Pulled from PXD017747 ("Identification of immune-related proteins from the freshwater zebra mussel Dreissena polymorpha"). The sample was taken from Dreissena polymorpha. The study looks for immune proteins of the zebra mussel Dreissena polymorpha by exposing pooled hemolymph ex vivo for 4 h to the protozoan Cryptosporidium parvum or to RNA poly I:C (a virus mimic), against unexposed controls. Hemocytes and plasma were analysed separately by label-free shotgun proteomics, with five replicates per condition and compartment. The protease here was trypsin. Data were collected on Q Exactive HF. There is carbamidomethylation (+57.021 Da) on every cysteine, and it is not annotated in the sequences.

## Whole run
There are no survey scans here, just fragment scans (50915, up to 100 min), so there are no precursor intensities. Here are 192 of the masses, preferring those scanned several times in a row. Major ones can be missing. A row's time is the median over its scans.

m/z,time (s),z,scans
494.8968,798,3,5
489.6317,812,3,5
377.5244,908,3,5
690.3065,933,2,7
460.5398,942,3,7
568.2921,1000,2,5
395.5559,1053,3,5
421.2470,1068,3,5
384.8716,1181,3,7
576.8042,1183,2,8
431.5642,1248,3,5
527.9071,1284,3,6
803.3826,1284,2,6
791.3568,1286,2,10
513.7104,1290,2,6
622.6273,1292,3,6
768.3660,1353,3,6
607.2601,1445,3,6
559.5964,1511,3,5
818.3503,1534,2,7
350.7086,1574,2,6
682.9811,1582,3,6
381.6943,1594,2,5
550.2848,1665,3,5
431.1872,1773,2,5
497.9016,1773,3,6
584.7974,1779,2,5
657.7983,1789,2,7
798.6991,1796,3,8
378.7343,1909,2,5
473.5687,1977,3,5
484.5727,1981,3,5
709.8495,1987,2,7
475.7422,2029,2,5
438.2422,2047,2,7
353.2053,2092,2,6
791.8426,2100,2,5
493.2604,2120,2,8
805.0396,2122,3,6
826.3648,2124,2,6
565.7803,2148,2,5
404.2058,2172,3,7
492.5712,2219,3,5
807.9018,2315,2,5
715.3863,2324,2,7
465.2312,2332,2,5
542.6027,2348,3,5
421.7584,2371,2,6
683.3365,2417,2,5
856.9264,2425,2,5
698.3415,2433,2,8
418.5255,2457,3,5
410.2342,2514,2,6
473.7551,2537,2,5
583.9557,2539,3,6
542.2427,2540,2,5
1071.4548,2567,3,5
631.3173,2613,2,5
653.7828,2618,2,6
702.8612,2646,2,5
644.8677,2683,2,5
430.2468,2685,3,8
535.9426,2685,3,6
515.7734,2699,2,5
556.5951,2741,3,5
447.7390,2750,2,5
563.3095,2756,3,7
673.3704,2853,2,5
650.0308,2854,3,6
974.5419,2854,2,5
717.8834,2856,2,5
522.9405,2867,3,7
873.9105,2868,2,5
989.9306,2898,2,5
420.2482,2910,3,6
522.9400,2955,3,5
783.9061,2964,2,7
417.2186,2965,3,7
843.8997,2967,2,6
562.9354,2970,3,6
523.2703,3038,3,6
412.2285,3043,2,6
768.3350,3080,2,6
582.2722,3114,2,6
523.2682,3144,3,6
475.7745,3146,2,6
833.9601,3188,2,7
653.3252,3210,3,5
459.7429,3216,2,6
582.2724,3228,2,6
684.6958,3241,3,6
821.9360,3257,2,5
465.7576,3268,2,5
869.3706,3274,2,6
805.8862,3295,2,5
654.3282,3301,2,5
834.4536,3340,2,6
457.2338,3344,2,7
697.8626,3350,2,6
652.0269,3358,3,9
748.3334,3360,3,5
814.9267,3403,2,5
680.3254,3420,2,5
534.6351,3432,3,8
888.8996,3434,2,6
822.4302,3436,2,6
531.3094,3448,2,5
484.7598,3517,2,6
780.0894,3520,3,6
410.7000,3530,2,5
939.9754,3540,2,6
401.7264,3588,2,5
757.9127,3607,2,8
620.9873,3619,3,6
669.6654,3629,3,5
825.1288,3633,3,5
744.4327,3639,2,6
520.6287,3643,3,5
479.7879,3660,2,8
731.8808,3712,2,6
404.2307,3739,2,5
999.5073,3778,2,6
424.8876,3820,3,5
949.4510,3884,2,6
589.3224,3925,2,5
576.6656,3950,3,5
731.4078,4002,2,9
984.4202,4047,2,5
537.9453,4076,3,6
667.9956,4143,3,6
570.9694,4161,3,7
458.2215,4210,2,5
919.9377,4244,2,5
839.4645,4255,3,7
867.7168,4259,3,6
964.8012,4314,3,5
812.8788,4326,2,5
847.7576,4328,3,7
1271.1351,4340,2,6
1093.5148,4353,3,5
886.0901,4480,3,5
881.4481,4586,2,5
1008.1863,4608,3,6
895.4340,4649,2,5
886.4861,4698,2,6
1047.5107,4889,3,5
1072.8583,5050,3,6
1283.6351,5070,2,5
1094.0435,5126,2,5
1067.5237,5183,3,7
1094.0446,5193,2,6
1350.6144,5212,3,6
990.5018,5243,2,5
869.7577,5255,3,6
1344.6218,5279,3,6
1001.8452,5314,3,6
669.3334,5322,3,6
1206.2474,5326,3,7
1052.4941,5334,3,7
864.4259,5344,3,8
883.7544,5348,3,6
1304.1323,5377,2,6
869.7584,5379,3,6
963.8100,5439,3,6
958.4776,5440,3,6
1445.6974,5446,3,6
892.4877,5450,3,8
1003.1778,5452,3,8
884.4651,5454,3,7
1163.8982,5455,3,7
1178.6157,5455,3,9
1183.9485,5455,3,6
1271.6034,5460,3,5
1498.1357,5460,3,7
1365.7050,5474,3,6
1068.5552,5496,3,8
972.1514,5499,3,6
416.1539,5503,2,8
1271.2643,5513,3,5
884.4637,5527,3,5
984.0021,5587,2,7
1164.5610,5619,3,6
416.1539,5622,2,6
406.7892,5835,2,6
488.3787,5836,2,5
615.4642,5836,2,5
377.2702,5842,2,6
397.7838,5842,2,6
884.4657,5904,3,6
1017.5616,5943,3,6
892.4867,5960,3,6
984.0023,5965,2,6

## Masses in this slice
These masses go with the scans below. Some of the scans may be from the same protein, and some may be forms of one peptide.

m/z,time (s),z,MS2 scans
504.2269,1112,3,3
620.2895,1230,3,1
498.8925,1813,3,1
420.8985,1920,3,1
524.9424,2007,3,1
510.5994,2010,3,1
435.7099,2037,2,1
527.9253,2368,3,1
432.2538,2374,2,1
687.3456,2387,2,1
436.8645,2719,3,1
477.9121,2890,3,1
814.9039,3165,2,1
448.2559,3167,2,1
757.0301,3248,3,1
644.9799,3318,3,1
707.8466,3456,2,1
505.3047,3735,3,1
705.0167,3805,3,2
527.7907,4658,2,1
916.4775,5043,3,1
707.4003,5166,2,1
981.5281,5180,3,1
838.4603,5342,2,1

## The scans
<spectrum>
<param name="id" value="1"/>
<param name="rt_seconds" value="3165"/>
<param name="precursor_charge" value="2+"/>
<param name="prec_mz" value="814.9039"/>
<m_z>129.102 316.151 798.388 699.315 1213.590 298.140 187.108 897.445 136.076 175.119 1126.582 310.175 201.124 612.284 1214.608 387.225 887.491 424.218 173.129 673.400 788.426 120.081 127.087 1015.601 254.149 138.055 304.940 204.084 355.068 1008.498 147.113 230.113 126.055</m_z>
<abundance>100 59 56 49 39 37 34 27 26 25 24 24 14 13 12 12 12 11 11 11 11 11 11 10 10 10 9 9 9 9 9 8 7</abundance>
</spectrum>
Peak labels: [(129.102, "y1-H2O"), (136.076, "Imm-Y"), (147.113, "y1"), (173.129, "a2"), (187.108, "VS internal"), (201.124, "b2"), (230.113, "TQ internal"), (298.140, "b3-H2O"), (310.175, "y2"), (316.151, "b3"), (424.218, "y3"), (612.284, "y5"), (699.315, "y6"), (798.388, "y7"), (897.445, "y8"), (1008.498, "y9-NH3"), (1213.590, "y11")]
Peptide matches:
* ISDVSTQVVSGMNYK via the M+1 peak (99%)

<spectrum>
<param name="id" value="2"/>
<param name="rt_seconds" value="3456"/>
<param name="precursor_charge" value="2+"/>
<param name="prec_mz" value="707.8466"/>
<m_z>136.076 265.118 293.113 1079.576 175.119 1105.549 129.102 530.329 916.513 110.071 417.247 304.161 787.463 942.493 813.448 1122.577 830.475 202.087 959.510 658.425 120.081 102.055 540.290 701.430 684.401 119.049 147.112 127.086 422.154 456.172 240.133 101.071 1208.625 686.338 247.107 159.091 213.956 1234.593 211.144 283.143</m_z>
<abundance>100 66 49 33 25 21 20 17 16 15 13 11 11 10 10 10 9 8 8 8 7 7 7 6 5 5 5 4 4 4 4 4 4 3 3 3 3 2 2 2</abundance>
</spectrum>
Peak labels: [(102.055, "Imm-E"), (136.076, "Imm-Y"), (175.119, "y1"), (265.118, "a2"), (293.113, "b2"), (304.161, "y2"), (417.247, "y3"), (422.154, "EYE internal"), (456.172, "b3"), (530.329, "y4"), (684.401, "y5-NH3"), (701.430, "y5"), (813.448, "y6-NH3"), (830.475, "y6"), (942.493, "y7-NH3"), (959.510, "y7"), (1105.549, "y8-NH3"), (1122.577, "y8"), (1234.593, "y9-NH3")]
Peptide matches:
* YEYEEK(carb)LLER (90%)

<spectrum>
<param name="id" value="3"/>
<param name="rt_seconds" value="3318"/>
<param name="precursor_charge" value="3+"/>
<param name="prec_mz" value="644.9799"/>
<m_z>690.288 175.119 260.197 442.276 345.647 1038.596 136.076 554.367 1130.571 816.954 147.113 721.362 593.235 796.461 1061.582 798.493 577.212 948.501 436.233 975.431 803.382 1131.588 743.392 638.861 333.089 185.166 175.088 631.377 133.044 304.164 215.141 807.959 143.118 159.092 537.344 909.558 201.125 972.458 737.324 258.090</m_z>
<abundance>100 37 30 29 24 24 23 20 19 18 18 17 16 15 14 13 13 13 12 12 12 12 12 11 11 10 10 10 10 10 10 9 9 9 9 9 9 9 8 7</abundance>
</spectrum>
Peak labels: [(133.044, "Imm-C(cam)"), (175.119, "y1"), (258.090, "PC internal"), (304.164, "y2"), (333.089, "CGD internal"), (345.647, "y5++"), (537.344, "b5-NH3"), (554.367, "b5"), (577.212, "PFCGD internal"), (593.235, "y4"), (690.288, "y5"), (798.493, "b7"), (803.382, "y6"), (975.431, "y8"), (1130.571, "b10")]
Peptide matches:
* KLIQAPFCGDIPCEER (99%)

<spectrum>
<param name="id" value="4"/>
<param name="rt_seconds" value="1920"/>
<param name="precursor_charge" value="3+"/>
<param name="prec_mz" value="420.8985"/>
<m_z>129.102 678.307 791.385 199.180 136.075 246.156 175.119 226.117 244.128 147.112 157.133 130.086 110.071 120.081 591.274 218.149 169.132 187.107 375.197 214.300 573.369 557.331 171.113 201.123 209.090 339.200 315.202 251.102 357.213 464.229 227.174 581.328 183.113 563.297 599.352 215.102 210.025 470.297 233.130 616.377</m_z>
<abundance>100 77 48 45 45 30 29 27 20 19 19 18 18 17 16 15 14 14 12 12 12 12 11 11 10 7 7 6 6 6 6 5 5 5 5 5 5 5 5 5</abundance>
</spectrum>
Peak labels: [(175.119, "y1"), (199.180, "a2"), (227.174, "b2"), (246.156, "y2"), (357.213, "LDK internal"), (375.197, "y3"), (470.297, "b4"), (591.274, "y5"), (678.307, "y6"), (791.385, "y7")]
Peptide matches:
* LLDKISSEEAR (99%)

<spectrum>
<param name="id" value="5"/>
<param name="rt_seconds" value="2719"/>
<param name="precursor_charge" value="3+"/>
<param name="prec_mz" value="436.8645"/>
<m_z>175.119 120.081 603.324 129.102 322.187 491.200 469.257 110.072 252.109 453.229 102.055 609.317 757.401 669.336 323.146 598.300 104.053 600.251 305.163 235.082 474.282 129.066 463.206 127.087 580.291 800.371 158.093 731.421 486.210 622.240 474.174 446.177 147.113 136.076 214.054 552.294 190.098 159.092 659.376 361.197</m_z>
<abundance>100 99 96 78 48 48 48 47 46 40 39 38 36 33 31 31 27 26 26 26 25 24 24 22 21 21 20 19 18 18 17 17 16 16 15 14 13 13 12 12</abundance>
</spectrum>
Peak labels: [(102.055, "a1"), (104.053, "Imm-M"), (110.072, "Imm-H"), (120.081, "Imm-F"), (158.093, "y1-NH3"), (175.119, "y1"), (252.109, "NH internal"), (305.163, "y2-NH3"), (322.187, "y2"), (469.257, "y3"), (491.200, "b4-H2O"), (580.291, "y4-H2O"), (598.300, "y4"), (622.240, "b5-H2O"), (669.336, "y5"), (800.371, "y6")]
Peptide matches:
* EQNHMAEFFR (99%)

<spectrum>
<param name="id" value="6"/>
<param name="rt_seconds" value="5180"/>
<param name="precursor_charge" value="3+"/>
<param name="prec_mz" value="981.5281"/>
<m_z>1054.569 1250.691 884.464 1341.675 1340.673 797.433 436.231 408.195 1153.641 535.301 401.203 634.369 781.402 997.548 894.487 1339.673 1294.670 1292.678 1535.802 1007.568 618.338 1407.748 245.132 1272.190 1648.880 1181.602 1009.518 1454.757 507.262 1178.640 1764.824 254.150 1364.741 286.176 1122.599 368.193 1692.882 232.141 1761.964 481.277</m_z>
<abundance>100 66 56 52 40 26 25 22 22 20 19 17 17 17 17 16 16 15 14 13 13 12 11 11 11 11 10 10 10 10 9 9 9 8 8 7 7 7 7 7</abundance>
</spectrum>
Peak labels: [(232.141, "y2"), (254.150, "PVG internal"), (286.176, "b3"), (368.193, "PAAQ internal"), (401.203, "b4"), (436.231, "y4"), (481.277, "PAAQL internal"), (535.301, "y5"), (618.338, "PAAQLH internal"), (634.369, "y6"), (781.402, "b15-NH3++"), (797.433, "y7"), (884.464, "y8"), (997.548, "y9"), (1054.569, "y10"), (1153.641, "y11"), (1178.640, "y22-H2O++"), (1181.602, "b11"), (1250.691, "y12"), (1294.670, "b12"), (1364.741, "y13"), (1535.802, "y15"), (1648.880, "y16"), (1692.882, "b16"), (1761.964, "y17")]
Peptide matches:
* TALDPAAQLHYILGNNPVGLSYVVGFGR (90%)

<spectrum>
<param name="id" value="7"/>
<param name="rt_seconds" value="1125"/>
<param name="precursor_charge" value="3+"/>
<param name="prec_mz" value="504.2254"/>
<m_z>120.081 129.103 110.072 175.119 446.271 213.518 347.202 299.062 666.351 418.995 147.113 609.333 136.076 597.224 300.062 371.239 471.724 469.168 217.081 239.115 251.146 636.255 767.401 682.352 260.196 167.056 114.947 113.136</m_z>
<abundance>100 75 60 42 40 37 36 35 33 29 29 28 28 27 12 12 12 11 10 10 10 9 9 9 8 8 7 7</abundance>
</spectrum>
Peak labels: [(110.072, "Imm-H"), (136.076, "Imm-Y"), (175.119, "y1"), (217.081, "TD internal"), (239.115, "b2"), (347.202, "y3"), (446.271, "y4"), (469.168, "b4"), (597.224, "b5"), (609.333, "y5"), (666.351, "y6"), (767.401, "y7")]
Peptide matches:
* HTDDQM(ox)TGYVATR (99%)

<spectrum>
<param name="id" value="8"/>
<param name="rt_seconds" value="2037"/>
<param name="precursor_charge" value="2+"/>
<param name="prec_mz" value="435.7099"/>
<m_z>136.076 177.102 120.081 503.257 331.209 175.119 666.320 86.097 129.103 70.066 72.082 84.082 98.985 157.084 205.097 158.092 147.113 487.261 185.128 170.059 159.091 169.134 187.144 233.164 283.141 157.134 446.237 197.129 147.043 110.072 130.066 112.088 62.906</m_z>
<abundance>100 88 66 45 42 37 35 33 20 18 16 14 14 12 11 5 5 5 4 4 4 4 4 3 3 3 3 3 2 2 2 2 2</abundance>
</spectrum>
Peak labels: [(72.082, "Imm-V"), (112.088, "Imm-R-NH3"), (120.081, "Imm-F"), (136.076, "Imm-Y"), (158.092, "y1-NH3"), (175.119, "y1"), (177.102, "a2"), (205.097, "b2"), (331.209, "y3"), (446.237, "y4"), (503.257, "y5"), (666.320, "y6")]
Peptide matches:
* GFYGDGVR (90%)

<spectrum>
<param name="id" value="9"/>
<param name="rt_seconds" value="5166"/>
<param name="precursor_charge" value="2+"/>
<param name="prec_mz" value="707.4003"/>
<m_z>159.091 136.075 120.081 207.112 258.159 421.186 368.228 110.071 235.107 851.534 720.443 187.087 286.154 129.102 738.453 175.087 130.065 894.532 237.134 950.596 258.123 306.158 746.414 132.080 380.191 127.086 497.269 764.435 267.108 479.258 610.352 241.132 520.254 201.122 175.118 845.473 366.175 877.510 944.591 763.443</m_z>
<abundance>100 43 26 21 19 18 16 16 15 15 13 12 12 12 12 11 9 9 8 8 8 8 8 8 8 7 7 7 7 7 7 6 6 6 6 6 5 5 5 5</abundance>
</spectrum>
Peak labels: [(110.071, "Imm-H"), (136.075, "Imm-Y"), (159.091, "Imm-W"), (207.112, "a2"), (235.107, "b2"), (237.134, "HV internal"), (258.123, "AW internal"), (258.159, "WV-CO internal"), (267.108, "EH internal"), (286.154, "WV internal"), (366.175, "EHV internal"), (368.228, "y3"), (380.191, "LEH internal"), (421.186, "b3"), (479.258, "y4-H2O"), (497.269, "y4"), (520.254, "b4"), (610.352, "y5"), (763.443, "y6-H2O"), (877.510, "y7-NH3"), (894.532, "y7")]
Peptide matches:
* YAWVLK(carb)LEHVL (90%)

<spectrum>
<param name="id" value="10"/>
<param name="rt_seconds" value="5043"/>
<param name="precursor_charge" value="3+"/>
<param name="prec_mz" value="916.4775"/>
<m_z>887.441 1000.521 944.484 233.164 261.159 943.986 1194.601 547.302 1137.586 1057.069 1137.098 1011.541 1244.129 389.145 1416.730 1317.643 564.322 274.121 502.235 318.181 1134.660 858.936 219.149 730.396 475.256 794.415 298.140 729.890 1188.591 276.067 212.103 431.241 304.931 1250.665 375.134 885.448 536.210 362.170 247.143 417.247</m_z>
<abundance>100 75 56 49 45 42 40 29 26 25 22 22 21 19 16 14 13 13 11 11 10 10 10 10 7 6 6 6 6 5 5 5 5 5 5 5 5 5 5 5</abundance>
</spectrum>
Peak labels: [(219.149, "FV-CO internal"), (233.164, "a2"), (247.143, "FV internal"), (261.159, "b2"), (274.121, "CI internal"), (276.067, "DC internal"), (362.170, "FVD internal"), (375.134, "VDC internal"), (475.256, "b4"), (502.235, "DCIL internal"), (547.302, "y5"), (564.322, "y10++"), (729.890, "y13++"), (730.396, "y13++ isotope"), (794.415, "y14++"), (858.936, "y15++"), (887.441, "y16++"), (943.986, "y17++"), (944.484, "y17++ isotope"), (1000.521, "y18++"), (1011.541, "y9-NH3"), (1057.069, "y19++"), (1137.098, "y20++"), (1194.601, "y21++"), (1244.129, "y22++")]
Peptide matches:
* LFVDCILIGEETTEVPIRDALMGR (99%)

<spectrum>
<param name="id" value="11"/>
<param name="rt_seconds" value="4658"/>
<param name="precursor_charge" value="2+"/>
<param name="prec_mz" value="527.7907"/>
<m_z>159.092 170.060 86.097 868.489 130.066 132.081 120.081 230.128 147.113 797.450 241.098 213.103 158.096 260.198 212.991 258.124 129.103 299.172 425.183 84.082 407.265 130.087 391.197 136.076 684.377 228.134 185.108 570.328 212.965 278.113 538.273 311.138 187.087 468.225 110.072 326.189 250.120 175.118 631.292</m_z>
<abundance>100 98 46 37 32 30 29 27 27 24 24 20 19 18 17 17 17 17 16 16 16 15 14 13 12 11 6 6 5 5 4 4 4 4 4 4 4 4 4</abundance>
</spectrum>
Peak labels: [(84.082, "Imm-K-NH3"), (86.097, "Imm-L/I"), (120.081, "Imm-F"), (129.103, "y1-H2O"), (130.087, "y1-NH3"), (136.076, "Imm-Y"), (147.113, "y1"), (159.092, "Imm-W"), (228.134, "LN internal"), (230.128, "a2"), (250.120, "NY-CO internal"), (258.124, "b2"), (260.198, "y2"), (278.113, "NY internal"), (299.172, "ALN internal"), (311.138, "YF internal"), (391.197, "LNY internal"), (407.265, "y3"), (425.183, "NYF internal"), (468.225, "b4-NH3"), (570.328, "y4"), (631.292, "b5-NH3"), (684.377, "y5"), (797.450, "y6"), (868.489, "y7")]
Peptide matches:
* WALNYFLK (99%)

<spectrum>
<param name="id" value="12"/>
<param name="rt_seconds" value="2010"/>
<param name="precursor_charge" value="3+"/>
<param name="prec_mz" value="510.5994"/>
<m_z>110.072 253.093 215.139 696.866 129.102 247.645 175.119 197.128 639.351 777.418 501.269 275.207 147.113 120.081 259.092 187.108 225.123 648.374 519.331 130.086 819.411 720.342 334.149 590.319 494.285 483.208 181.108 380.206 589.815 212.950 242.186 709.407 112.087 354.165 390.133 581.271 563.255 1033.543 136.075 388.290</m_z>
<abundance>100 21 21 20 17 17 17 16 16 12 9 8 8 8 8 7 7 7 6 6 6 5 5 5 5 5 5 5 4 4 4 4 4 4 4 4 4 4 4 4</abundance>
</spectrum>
Peak labels: [(110.072, "Imm-H"), (112.087, "Imm-R-NH3"), (136.075, "Imm-Y"), (175.119, "y1"), (197.128, "TI-H2O internal"), (215.139, "TI internal"), (247.645, "y3++"), (253.093, "b2"), (334.149, "b3-H2O"), (494.285, "y3"), (563.255, "b5-H2O"), (581.271, "b5"), (589.815, "y9++"), (590.319, "y9++ isotope"), (639.351, "y10++"), (696.866, "y11++"), (720.342, "y5-NH3"), (819.411, "y6-NH3"), (1033.543, "y8-NH3")]
Peptide matches:
* HDVQTIVQDYRR (99%)

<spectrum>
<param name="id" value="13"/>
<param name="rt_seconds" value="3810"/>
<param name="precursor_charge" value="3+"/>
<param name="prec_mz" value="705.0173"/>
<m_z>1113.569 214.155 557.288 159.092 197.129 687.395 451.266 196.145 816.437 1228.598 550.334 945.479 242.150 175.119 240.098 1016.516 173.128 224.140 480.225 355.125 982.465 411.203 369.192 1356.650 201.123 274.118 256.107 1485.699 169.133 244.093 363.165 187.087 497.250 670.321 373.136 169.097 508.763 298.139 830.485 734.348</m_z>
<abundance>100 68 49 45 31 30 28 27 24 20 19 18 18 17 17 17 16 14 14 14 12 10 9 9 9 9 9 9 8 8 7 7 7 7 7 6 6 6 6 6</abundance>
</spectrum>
Peak labels: [(159.092, "Imm-W"), (169.097, "PA internal"), (173.128, "SI-CO internal"), (175.119, "y1"), (201.123, "SI internal"), (214.155, "a2"), (224.140, "b2-H2O"), (242.150, "b2"), (244.093, "QD internal"), (256.107, "WS-H2O internal"), (274.118, "WS internal"), (298.139, "PAE internal"), (355.125, "EQD-H2O internal"), (373.136, "EQD internal"), (411.203, "b3-NH3"), (451.266, "y3"), (497.250, "b4-H2O"), (508.763, "y8++"), (550.334, "y4"), (557.288, "y9++"), (670.321, "y11-NH3++"), (687.395, "y5"), (734.348, "y12-H2O++"), (816.437, "y6"), (945.479, "y7"), (982.465, "b8-H2O"), (1016.516, "y8"), (1113.569, "y9"), (1228.598, "y10"), (1356.650, "y11"), (1485.699, "y12")]
Peptide matches:
* QIWSIEQDPAEEHVYIR (75%)

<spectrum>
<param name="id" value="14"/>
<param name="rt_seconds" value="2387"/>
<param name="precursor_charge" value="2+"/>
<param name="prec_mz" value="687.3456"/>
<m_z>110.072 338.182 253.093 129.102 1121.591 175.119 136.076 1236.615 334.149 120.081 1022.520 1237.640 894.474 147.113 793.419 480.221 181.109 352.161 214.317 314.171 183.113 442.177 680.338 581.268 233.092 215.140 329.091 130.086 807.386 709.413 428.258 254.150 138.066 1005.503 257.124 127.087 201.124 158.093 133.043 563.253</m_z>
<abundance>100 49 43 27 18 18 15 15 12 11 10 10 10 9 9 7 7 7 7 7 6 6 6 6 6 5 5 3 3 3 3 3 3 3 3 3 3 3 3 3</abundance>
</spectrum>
Relative to scan 12, this peptide measures about 156.10 Da lighter. Recurring here: that scan's b2, b5 and y1. Shifted by that mass: that scan's y3 to 338.182 (y2 here).
Peak labels: [(110.072, "Imm-H"), (136.076, "Imm-Y"), (158.093, "y1-NH3"), (175.119, "y1"), (215.140, "TI internal"), (253.093, "b2"), (334.149, "b3-H2O"), (338.182, "y2"), (352.161, "b3"), (480.221, "b4"), (563.253, "b5-H2O"), (581.268, "b5"), (680.338, "y5"), (793.419, "b7"), (894.474, "y7"), (1005.503, "y8-NH3"), (1022.520, "y8"), (1121.591, "y9"), (1236.615, "y10")]
Peptide matches:
* HDVQTIVQDYR (99%)

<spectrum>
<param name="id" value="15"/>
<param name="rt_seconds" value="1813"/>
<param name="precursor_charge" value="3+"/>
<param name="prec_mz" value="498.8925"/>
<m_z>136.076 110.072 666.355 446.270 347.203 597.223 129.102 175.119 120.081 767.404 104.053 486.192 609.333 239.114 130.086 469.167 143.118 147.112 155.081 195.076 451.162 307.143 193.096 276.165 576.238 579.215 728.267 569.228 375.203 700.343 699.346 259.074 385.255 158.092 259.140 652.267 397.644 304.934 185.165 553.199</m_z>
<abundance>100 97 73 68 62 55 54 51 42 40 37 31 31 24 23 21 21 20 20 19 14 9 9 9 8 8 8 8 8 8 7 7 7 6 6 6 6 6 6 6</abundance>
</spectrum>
Against scan 7, the neutral mass is about 16.00 Da lighter. The peaks in common include scan 7's b4, b5, y1, y3, y4, y5, y6 and y7.
Peak labels: [(104.053, "Imm-M"), (110.072, "Imm-H"), (136.076, "Imm-Y"), (158.092, "y1-NH3"), (175.119, "y1"), (239.114, "b2"), (259.140, "y2-NH3"), (276.165, "y2"), (347.203, "y3"), (375.203, "y7-H2O++"), (446.270, "y4"), (451.162, "b4-H2O"), (469.167, "b4"), (569.228, "a5"), (579.215, "b5-H2O"), (597.223, "b5"), (609.333, "y5"), (652.267, "b12-NH3++"), (666.355, "y6"), (728.267, "b6"), (767.404, "y7")]
Peptide matches:
* HTDDQMTGYVATR (99%)

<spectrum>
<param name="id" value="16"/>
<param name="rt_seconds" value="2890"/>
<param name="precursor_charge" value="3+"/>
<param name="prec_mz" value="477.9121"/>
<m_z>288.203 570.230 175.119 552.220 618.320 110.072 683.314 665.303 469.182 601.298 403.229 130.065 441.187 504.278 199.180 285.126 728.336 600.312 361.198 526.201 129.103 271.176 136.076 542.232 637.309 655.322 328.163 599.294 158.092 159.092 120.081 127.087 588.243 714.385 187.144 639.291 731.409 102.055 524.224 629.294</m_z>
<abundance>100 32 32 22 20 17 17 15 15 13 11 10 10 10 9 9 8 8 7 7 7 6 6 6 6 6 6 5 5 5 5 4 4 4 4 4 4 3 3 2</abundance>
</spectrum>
Peak labels: [(102.055, "a1"), (110.072, "Imm-H"), (136.076, "Imm-Y"), (158.092, "y1-NH3"), (175.119, "y1"), (271.176, "y2-NH3"), (288.203, "y2"), (403.229, "y3"), (469.182, "b4-H2O"), (504.278, "y4"), (570.230, "b5-H2O"), (588.243, "b5"), (600.312, "y5-H2O"), (601.298, "y5-NH3"), (618.320, "y5"), (683.314, "b6-H2O"), (731.409, "y6")]
Peptide matches:
* EGYHTLLNTDIR (99%)

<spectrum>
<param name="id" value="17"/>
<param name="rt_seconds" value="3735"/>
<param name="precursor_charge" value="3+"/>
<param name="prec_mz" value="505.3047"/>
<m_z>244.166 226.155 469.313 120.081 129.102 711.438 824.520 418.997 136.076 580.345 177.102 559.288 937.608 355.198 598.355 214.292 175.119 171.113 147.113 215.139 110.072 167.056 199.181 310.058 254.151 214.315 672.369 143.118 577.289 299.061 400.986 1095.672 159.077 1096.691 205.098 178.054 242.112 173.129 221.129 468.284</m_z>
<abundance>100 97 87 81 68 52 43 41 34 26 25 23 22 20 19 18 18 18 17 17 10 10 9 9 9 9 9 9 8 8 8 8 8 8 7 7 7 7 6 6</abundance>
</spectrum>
Peak labels: [(120.081, "Imm-F"), (129.102, "y1-H2O"), (143.118, "a2"), (147.113, "y1"), (159.077, "TG internal"), (171.113, "b2"), (177.102, "GF-CO internal"), (205.098, "GF internal"), (215.139, "TL internal"), (226.155, "y2-H2O"), (244.166, "y2"), (355.198, "EPK internal"), (468.284, "IEPK internal"), (469.313, "y4"), (559.288, "b6-H2O"), (580.345, "y5-H2O"), (598.355, "y5"), (672.369, "b7-H2O"), (711.438, "y6"), (824.520, "y7"), (937.608, "y8"), (1095.672, "y10")]
Peptide matches:
* IGFTGTLLIEPKPK (99%)

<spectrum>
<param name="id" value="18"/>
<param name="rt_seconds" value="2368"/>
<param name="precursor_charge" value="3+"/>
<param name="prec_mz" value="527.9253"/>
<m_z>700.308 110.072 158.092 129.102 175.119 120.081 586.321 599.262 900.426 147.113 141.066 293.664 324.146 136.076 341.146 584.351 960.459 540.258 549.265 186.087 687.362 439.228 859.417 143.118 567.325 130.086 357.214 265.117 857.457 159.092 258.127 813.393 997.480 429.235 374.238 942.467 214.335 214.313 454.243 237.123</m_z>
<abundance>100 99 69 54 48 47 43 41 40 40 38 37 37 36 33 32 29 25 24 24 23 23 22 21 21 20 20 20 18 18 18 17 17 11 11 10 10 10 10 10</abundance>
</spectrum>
Peak labels: [(110.072, "Imm-H"), (129.102, "y1-H2O"), (130.086, "y1-NH3"), (147.113, "y1"), (158.092, "a2"), (159.092, "Imm-W"), (186.087, "b2"), (293.664, "y5++"), (324.146, "WH internal"), (341.146, "PDQ internal"), (357.214, "y3-NH3"), (374.238, "y3"), (540.258, "y10-H2O++"), (549.265, "y10++"), (586.321, "y5"), (687.362, "y6"), (859.417, "y8"), (942.467, "y9-H2O"), (960.459, "y9")]
Peptide matches:
* NALWHTGDTPDQVK (99%)

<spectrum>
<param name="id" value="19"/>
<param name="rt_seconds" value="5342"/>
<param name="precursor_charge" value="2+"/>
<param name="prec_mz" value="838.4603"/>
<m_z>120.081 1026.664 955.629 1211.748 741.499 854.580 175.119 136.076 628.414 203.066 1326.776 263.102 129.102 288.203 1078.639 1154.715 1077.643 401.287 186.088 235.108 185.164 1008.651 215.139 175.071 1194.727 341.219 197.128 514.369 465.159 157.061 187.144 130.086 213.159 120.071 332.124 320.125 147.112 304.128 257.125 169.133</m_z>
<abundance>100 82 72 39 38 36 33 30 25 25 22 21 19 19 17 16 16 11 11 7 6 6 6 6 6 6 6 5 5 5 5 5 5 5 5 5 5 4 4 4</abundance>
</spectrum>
Peak labels: [(120.081, "Imm-F"), (175.071, "a2"), (175.119, "y1"), (186.088, "GQ internal"), (187.144, "TL-CO internal"), (197.128, "TL-H2O internal"), (203.066, "b2"), (215.139, "TL internal"), (235.108, "DF-CO internal"), (257.125, "GQA internal"), (263.102, "DF internal"), (288.203, "y2"), (320.125, "FDG internal"), (332.124, "b3-H2O"), (341.219, "LLN internal"), (401.287, "y3"), (465.159, "b4"), (514.369, "y4"), (628.414, "y5"), (741.499, "y6"), (854.580, "y7"), (955.629, "y8"), (1008.651, "y9-H2O"), (1026.664, "y9"), (1154.715, "y10"), (1194.727, "y11-NH3"), (1211.748, "y11"), (1326.776, "y12")]
Peptide matches:
* SDFDGQATLLNLLLR (90%)

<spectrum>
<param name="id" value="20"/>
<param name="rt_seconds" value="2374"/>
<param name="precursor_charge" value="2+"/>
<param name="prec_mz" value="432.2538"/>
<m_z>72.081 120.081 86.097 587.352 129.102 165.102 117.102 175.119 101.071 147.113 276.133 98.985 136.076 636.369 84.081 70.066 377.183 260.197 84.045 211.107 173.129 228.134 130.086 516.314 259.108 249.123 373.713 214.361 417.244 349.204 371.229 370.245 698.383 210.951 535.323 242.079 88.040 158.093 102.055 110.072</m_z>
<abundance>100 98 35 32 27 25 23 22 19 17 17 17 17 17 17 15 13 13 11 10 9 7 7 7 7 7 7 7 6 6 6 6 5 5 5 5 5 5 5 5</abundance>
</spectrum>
Peak labels: [(72.081, "Imm-V"), (84.045, "Imm-Q-NH3"), (84.081, "Imm-K-NH3"), (86.097, "Imm-L/I"), (101.071, "Imm-Q"), (120.081, "Imm-F"), (129.102, "y1-H2O"), (130.086, "y1-NH3"), (147.113, "y1"), (211.107, "b2-NH3"), (228.134, "b2"), (249.123, "TF internal"), (260.197, "y2"), (276.133, "FQ internal"), (370.245, "y3-H2O"), (371.229, "y3-NH3"), (373.713, "y6-H2O++"), (377.183, "QTF internal"), (535.323, "y4"), (636.369, "y5")]
Peptide matches:
* VQTFQLK (95%)

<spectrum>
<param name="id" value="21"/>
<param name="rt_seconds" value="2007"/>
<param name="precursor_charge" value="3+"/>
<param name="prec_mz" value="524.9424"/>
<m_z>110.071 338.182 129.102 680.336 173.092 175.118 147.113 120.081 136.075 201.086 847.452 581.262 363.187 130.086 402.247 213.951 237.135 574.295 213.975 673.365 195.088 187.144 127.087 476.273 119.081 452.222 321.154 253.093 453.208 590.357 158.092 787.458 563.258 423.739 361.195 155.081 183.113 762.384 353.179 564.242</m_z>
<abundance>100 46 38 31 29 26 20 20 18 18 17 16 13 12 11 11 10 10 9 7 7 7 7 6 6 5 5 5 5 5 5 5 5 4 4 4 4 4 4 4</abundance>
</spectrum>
Compared with scan 14, the neutral mass is about 199.13 Da heavier. The peaks in common include that scan's y1, y2 and y5. Shifted by that mass: scan 14's b2 to 452.222 (b4 here).
Peak labels: [(110.071, "Imm-H"), (136.075, "Imm-Y"), (158.092, "y1-NH3"), (175.118, "y1"), (183.113, "b2-NH3"), (253.093, "HD internal"), (321.154, "y2-NH3"), (338.182, "y2"), (452.222, "b4"), (453.208, "y3"), (563.258, "y4-H2O"), (564.242, "y4-NH3"), (581.262, "y4"), (680.336, "y5"), (762.384, "b7-H2O")]
Peptide matches:
* AKHDVQTIVQDYR (98%)

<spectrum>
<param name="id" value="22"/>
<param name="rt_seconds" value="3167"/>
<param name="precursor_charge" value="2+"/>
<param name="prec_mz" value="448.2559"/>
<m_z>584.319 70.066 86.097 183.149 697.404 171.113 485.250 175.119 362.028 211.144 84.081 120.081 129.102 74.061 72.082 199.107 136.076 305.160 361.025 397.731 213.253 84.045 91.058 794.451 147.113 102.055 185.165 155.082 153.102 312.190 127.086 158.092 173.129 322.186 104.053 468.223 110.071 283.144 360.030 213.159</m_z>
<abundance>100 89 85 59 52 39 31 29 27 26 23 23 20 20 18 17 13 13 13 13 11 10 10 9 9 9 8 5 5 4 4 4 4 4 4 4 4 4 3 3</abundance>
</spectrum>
Peak labels: [(70.066, "Imm-P"), (72.082, "Imm-V"), (74.061, "a1"), (86.097, "Imm-L/I"), (120.081, "Imm-F"), (136.076, "Imm-Y"), (158.092, "y1-NH3"), (171.113, "a2"), (175.119, "y1"), (183.149, "PI-CO internal"), (185.165, "IV-CO internal"), (199.107, "b2"), (211.144, "PI internal"), (213.159, "IV internal"), (305.160, "y2-NH3"), (312.190, "b3"), (322.186, "y2"), (397.731, "y6++"), (468.223, "y3-NH3"), (485.250, "y3"), (584.319, "y4"), (697.404, "y5"), (794.451, "y6")]
Peptide matches:
* TPIVYFR (99%)

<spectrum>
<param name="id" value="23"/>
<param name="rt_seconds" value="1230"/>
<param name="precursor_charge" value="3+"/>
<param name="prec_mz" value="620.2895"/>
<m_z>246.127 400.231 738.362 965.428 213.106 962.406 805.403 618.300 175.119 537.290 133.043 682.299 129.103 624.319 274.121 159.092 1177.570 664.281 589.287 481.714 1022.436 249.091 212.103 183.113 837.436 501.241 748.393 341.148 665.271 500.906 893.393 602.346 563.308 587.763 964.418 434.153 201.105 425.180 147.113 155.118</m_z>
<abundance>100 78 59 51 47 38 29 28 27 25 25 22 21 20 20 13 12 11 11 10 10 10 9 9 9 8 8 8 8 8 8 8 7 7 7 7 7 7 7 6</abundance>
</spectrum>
Peak labels: [(159.092, "Imm-W"), (175.119, "y1"), (341.148, "EPN internal"), (400.231, "y3"), (425.180, "THGE internal"), (500.906, "y13+++"), (501.241, "y13+++ isotope"), (537.290, "y4"), (589.287, "y10++"), (624.319, "y5"), (664.281, "b6-H2O"), (682.299, "b6"), (738.362, "y6"), (837.436, "y7"), (893.393, "b8"), (1022.436, "b9"), (1177.570, "y10")]
Peptide matches:
* WATHGEPNEVNSHPQR (99%)

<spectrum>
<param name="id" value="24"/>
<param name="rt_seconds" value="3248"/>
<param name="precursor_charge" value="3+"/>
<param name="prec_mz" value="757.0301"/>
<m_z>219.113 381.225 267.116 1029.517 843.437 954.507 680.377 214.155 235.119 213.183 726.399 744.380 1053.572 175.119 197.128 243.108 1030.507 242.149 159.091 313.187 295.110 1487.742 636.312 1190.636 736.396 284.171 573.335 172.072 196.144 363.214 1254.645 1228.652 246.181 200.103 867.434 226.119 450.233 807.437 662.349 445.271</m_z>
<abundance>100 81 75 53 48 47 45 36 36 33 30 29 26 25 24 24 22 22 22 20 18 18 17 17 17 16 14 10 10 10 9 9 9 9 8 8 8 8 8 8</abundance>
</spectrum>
Peak labels: [(200.103, "GAA internal"), (243.108, "NGA internal"), (246.181, "y2"), (267.116, "a2"), (295.110, "b2"), (445.271, "y4"), (573.335, "y6"), (736.396, "y7"), (744.380, "y14++"), (807.437, "y8"), (954.507, "y9"), (1053.572, "y10"), (1190.636, "y11"), (1487.742, "y14")]
Peptide matches:
* YMNGAASSPEAHVFAYGAAQVK (90%)

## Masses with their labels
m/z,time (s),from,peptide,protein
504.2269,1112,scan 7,HTDDQM(ox)TGYVATR,mitogen-activated protein kinase (A0A9D4JU70)
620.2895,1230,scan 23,WATHGEPNEVNSHPQR,glutamine--fructose-6-phosphate transaminase (isomerizing) (A0A9D4RHL1)
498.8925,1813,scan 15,HTDDQMTGYVATR,mitogen-activated protein kinase (A0A9D4JU70)
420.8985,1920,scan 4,LLDKISSEEAR,mitogen-activated protein kinase (A0A9D4JU70)
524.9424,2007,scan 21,AKHDVQTIVQDYR,C1q domain-containing protein (A0A9D4GDG1)
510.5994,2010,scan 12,HDVQTIVQDYRR,C1q domain-containing protein (A0A9D4GDG1)
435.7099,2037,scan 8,GFYGDGVR,Thrombospondin (A0A9D4QLI8)
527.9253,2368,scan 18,NALWHTGDTPDQVK,Thrombospondin (A0A9D4QLI8)
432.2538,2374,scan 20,VQTFQLK,Endoglucanase (A0A9D3YWV0)
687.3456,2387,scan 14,HDVQTIVQDYR,C1q domain-containing protein (A0A9D4GDG1)
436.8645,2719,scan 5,EQNHMAEFFR,Xylose isomerase (A0A9D4E4B6)
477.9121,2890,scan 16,EGYHTLLNTDIR,Xylose isomerase (A0A9D4E4B6)
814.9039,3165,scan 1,ISDVSTQVVSGMNYK via the M+1 peak,Cystatin domain-containing protein (A0A9D4L8G9)
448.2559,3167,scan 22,TPIVYFR,C1q domain-containing protein (A0A9D4GDG1)
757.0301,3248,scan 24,YMNGAASSPEAHVFAYGAAQVK,Xylose isomerase (A0A9D4E4B6)
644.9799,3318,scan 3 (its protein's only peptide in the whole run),KLIQAPFCGDIPCEER,proline--tRNA ligase (A0A9D4LEA6) (rests on one peptide)
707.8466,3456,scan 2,YEYEEK(carb)LLER,C1q domain-containing protein (A0A9D4GDG1)
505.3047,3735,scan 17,IGFTGTLLIEPKPK,Xylose isomerase (A0A9D4E4B6)
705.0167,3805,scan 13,QIWSIEQDPAEEHVYIR (uncertain),-
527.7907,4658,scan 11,WALNYFLK,Endoglucanase (A0A9D3YWV0)
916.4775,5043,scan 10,LFVDCILIGEETTEVPIRDALMGR,Thrombospondin (A0A9D4QLI8)
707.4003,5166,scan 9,YAWVLK(carb)LEHVL,alpha-L-fucosidase (A0A9D4RWN6)
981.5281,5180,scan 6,TALDPAAQLHYILGNNPVGLSYVVGFGR,Endoglucanase (A0A9D3YWV0)
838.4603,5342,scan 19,SDFDGQATLLNLLLR,26S proteasome regulatory subunit RPN3 (A0A9D4BQ80)

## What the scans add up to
- Scans 2, 12, 14, 21 and 22: 5 peptides of C1q domain-containing protein (DPMN_143321, A0A9D4GDG1). These scans cover residues 31-40, 83-96 and 111-117 of its 243 residues.
- Scans 4, 7 and 15: 2 peptides of mitogen-activated protein kinase (DPMN_122133, A0A9D4JU70). These scans cover residues 177-189 and 249-259 of its 360 residues.
- Scans 5, 16, 17 and 24: 4 peptides of Xylose isomerase (DPMN_174954, A0A9D4E4B6). These scans cover residues 175-196, 217-228, 230-239 and 248-261 of its 301 residues.
- Scans 6, 11 and 20: 3 peptides of Endoglucanase (DPMN_065642, A0A9D3YWV0). These scans cover residues 208-214, 319-326 and 556-583 of its 668 residues.
- Scans 8, 10 and 18: 3 peptides of Thrombospondin (DPMN_108994, A0A9D4QLI8). These scans cover residues 101-124, 287-294 and 905-918 of its 1062 residues.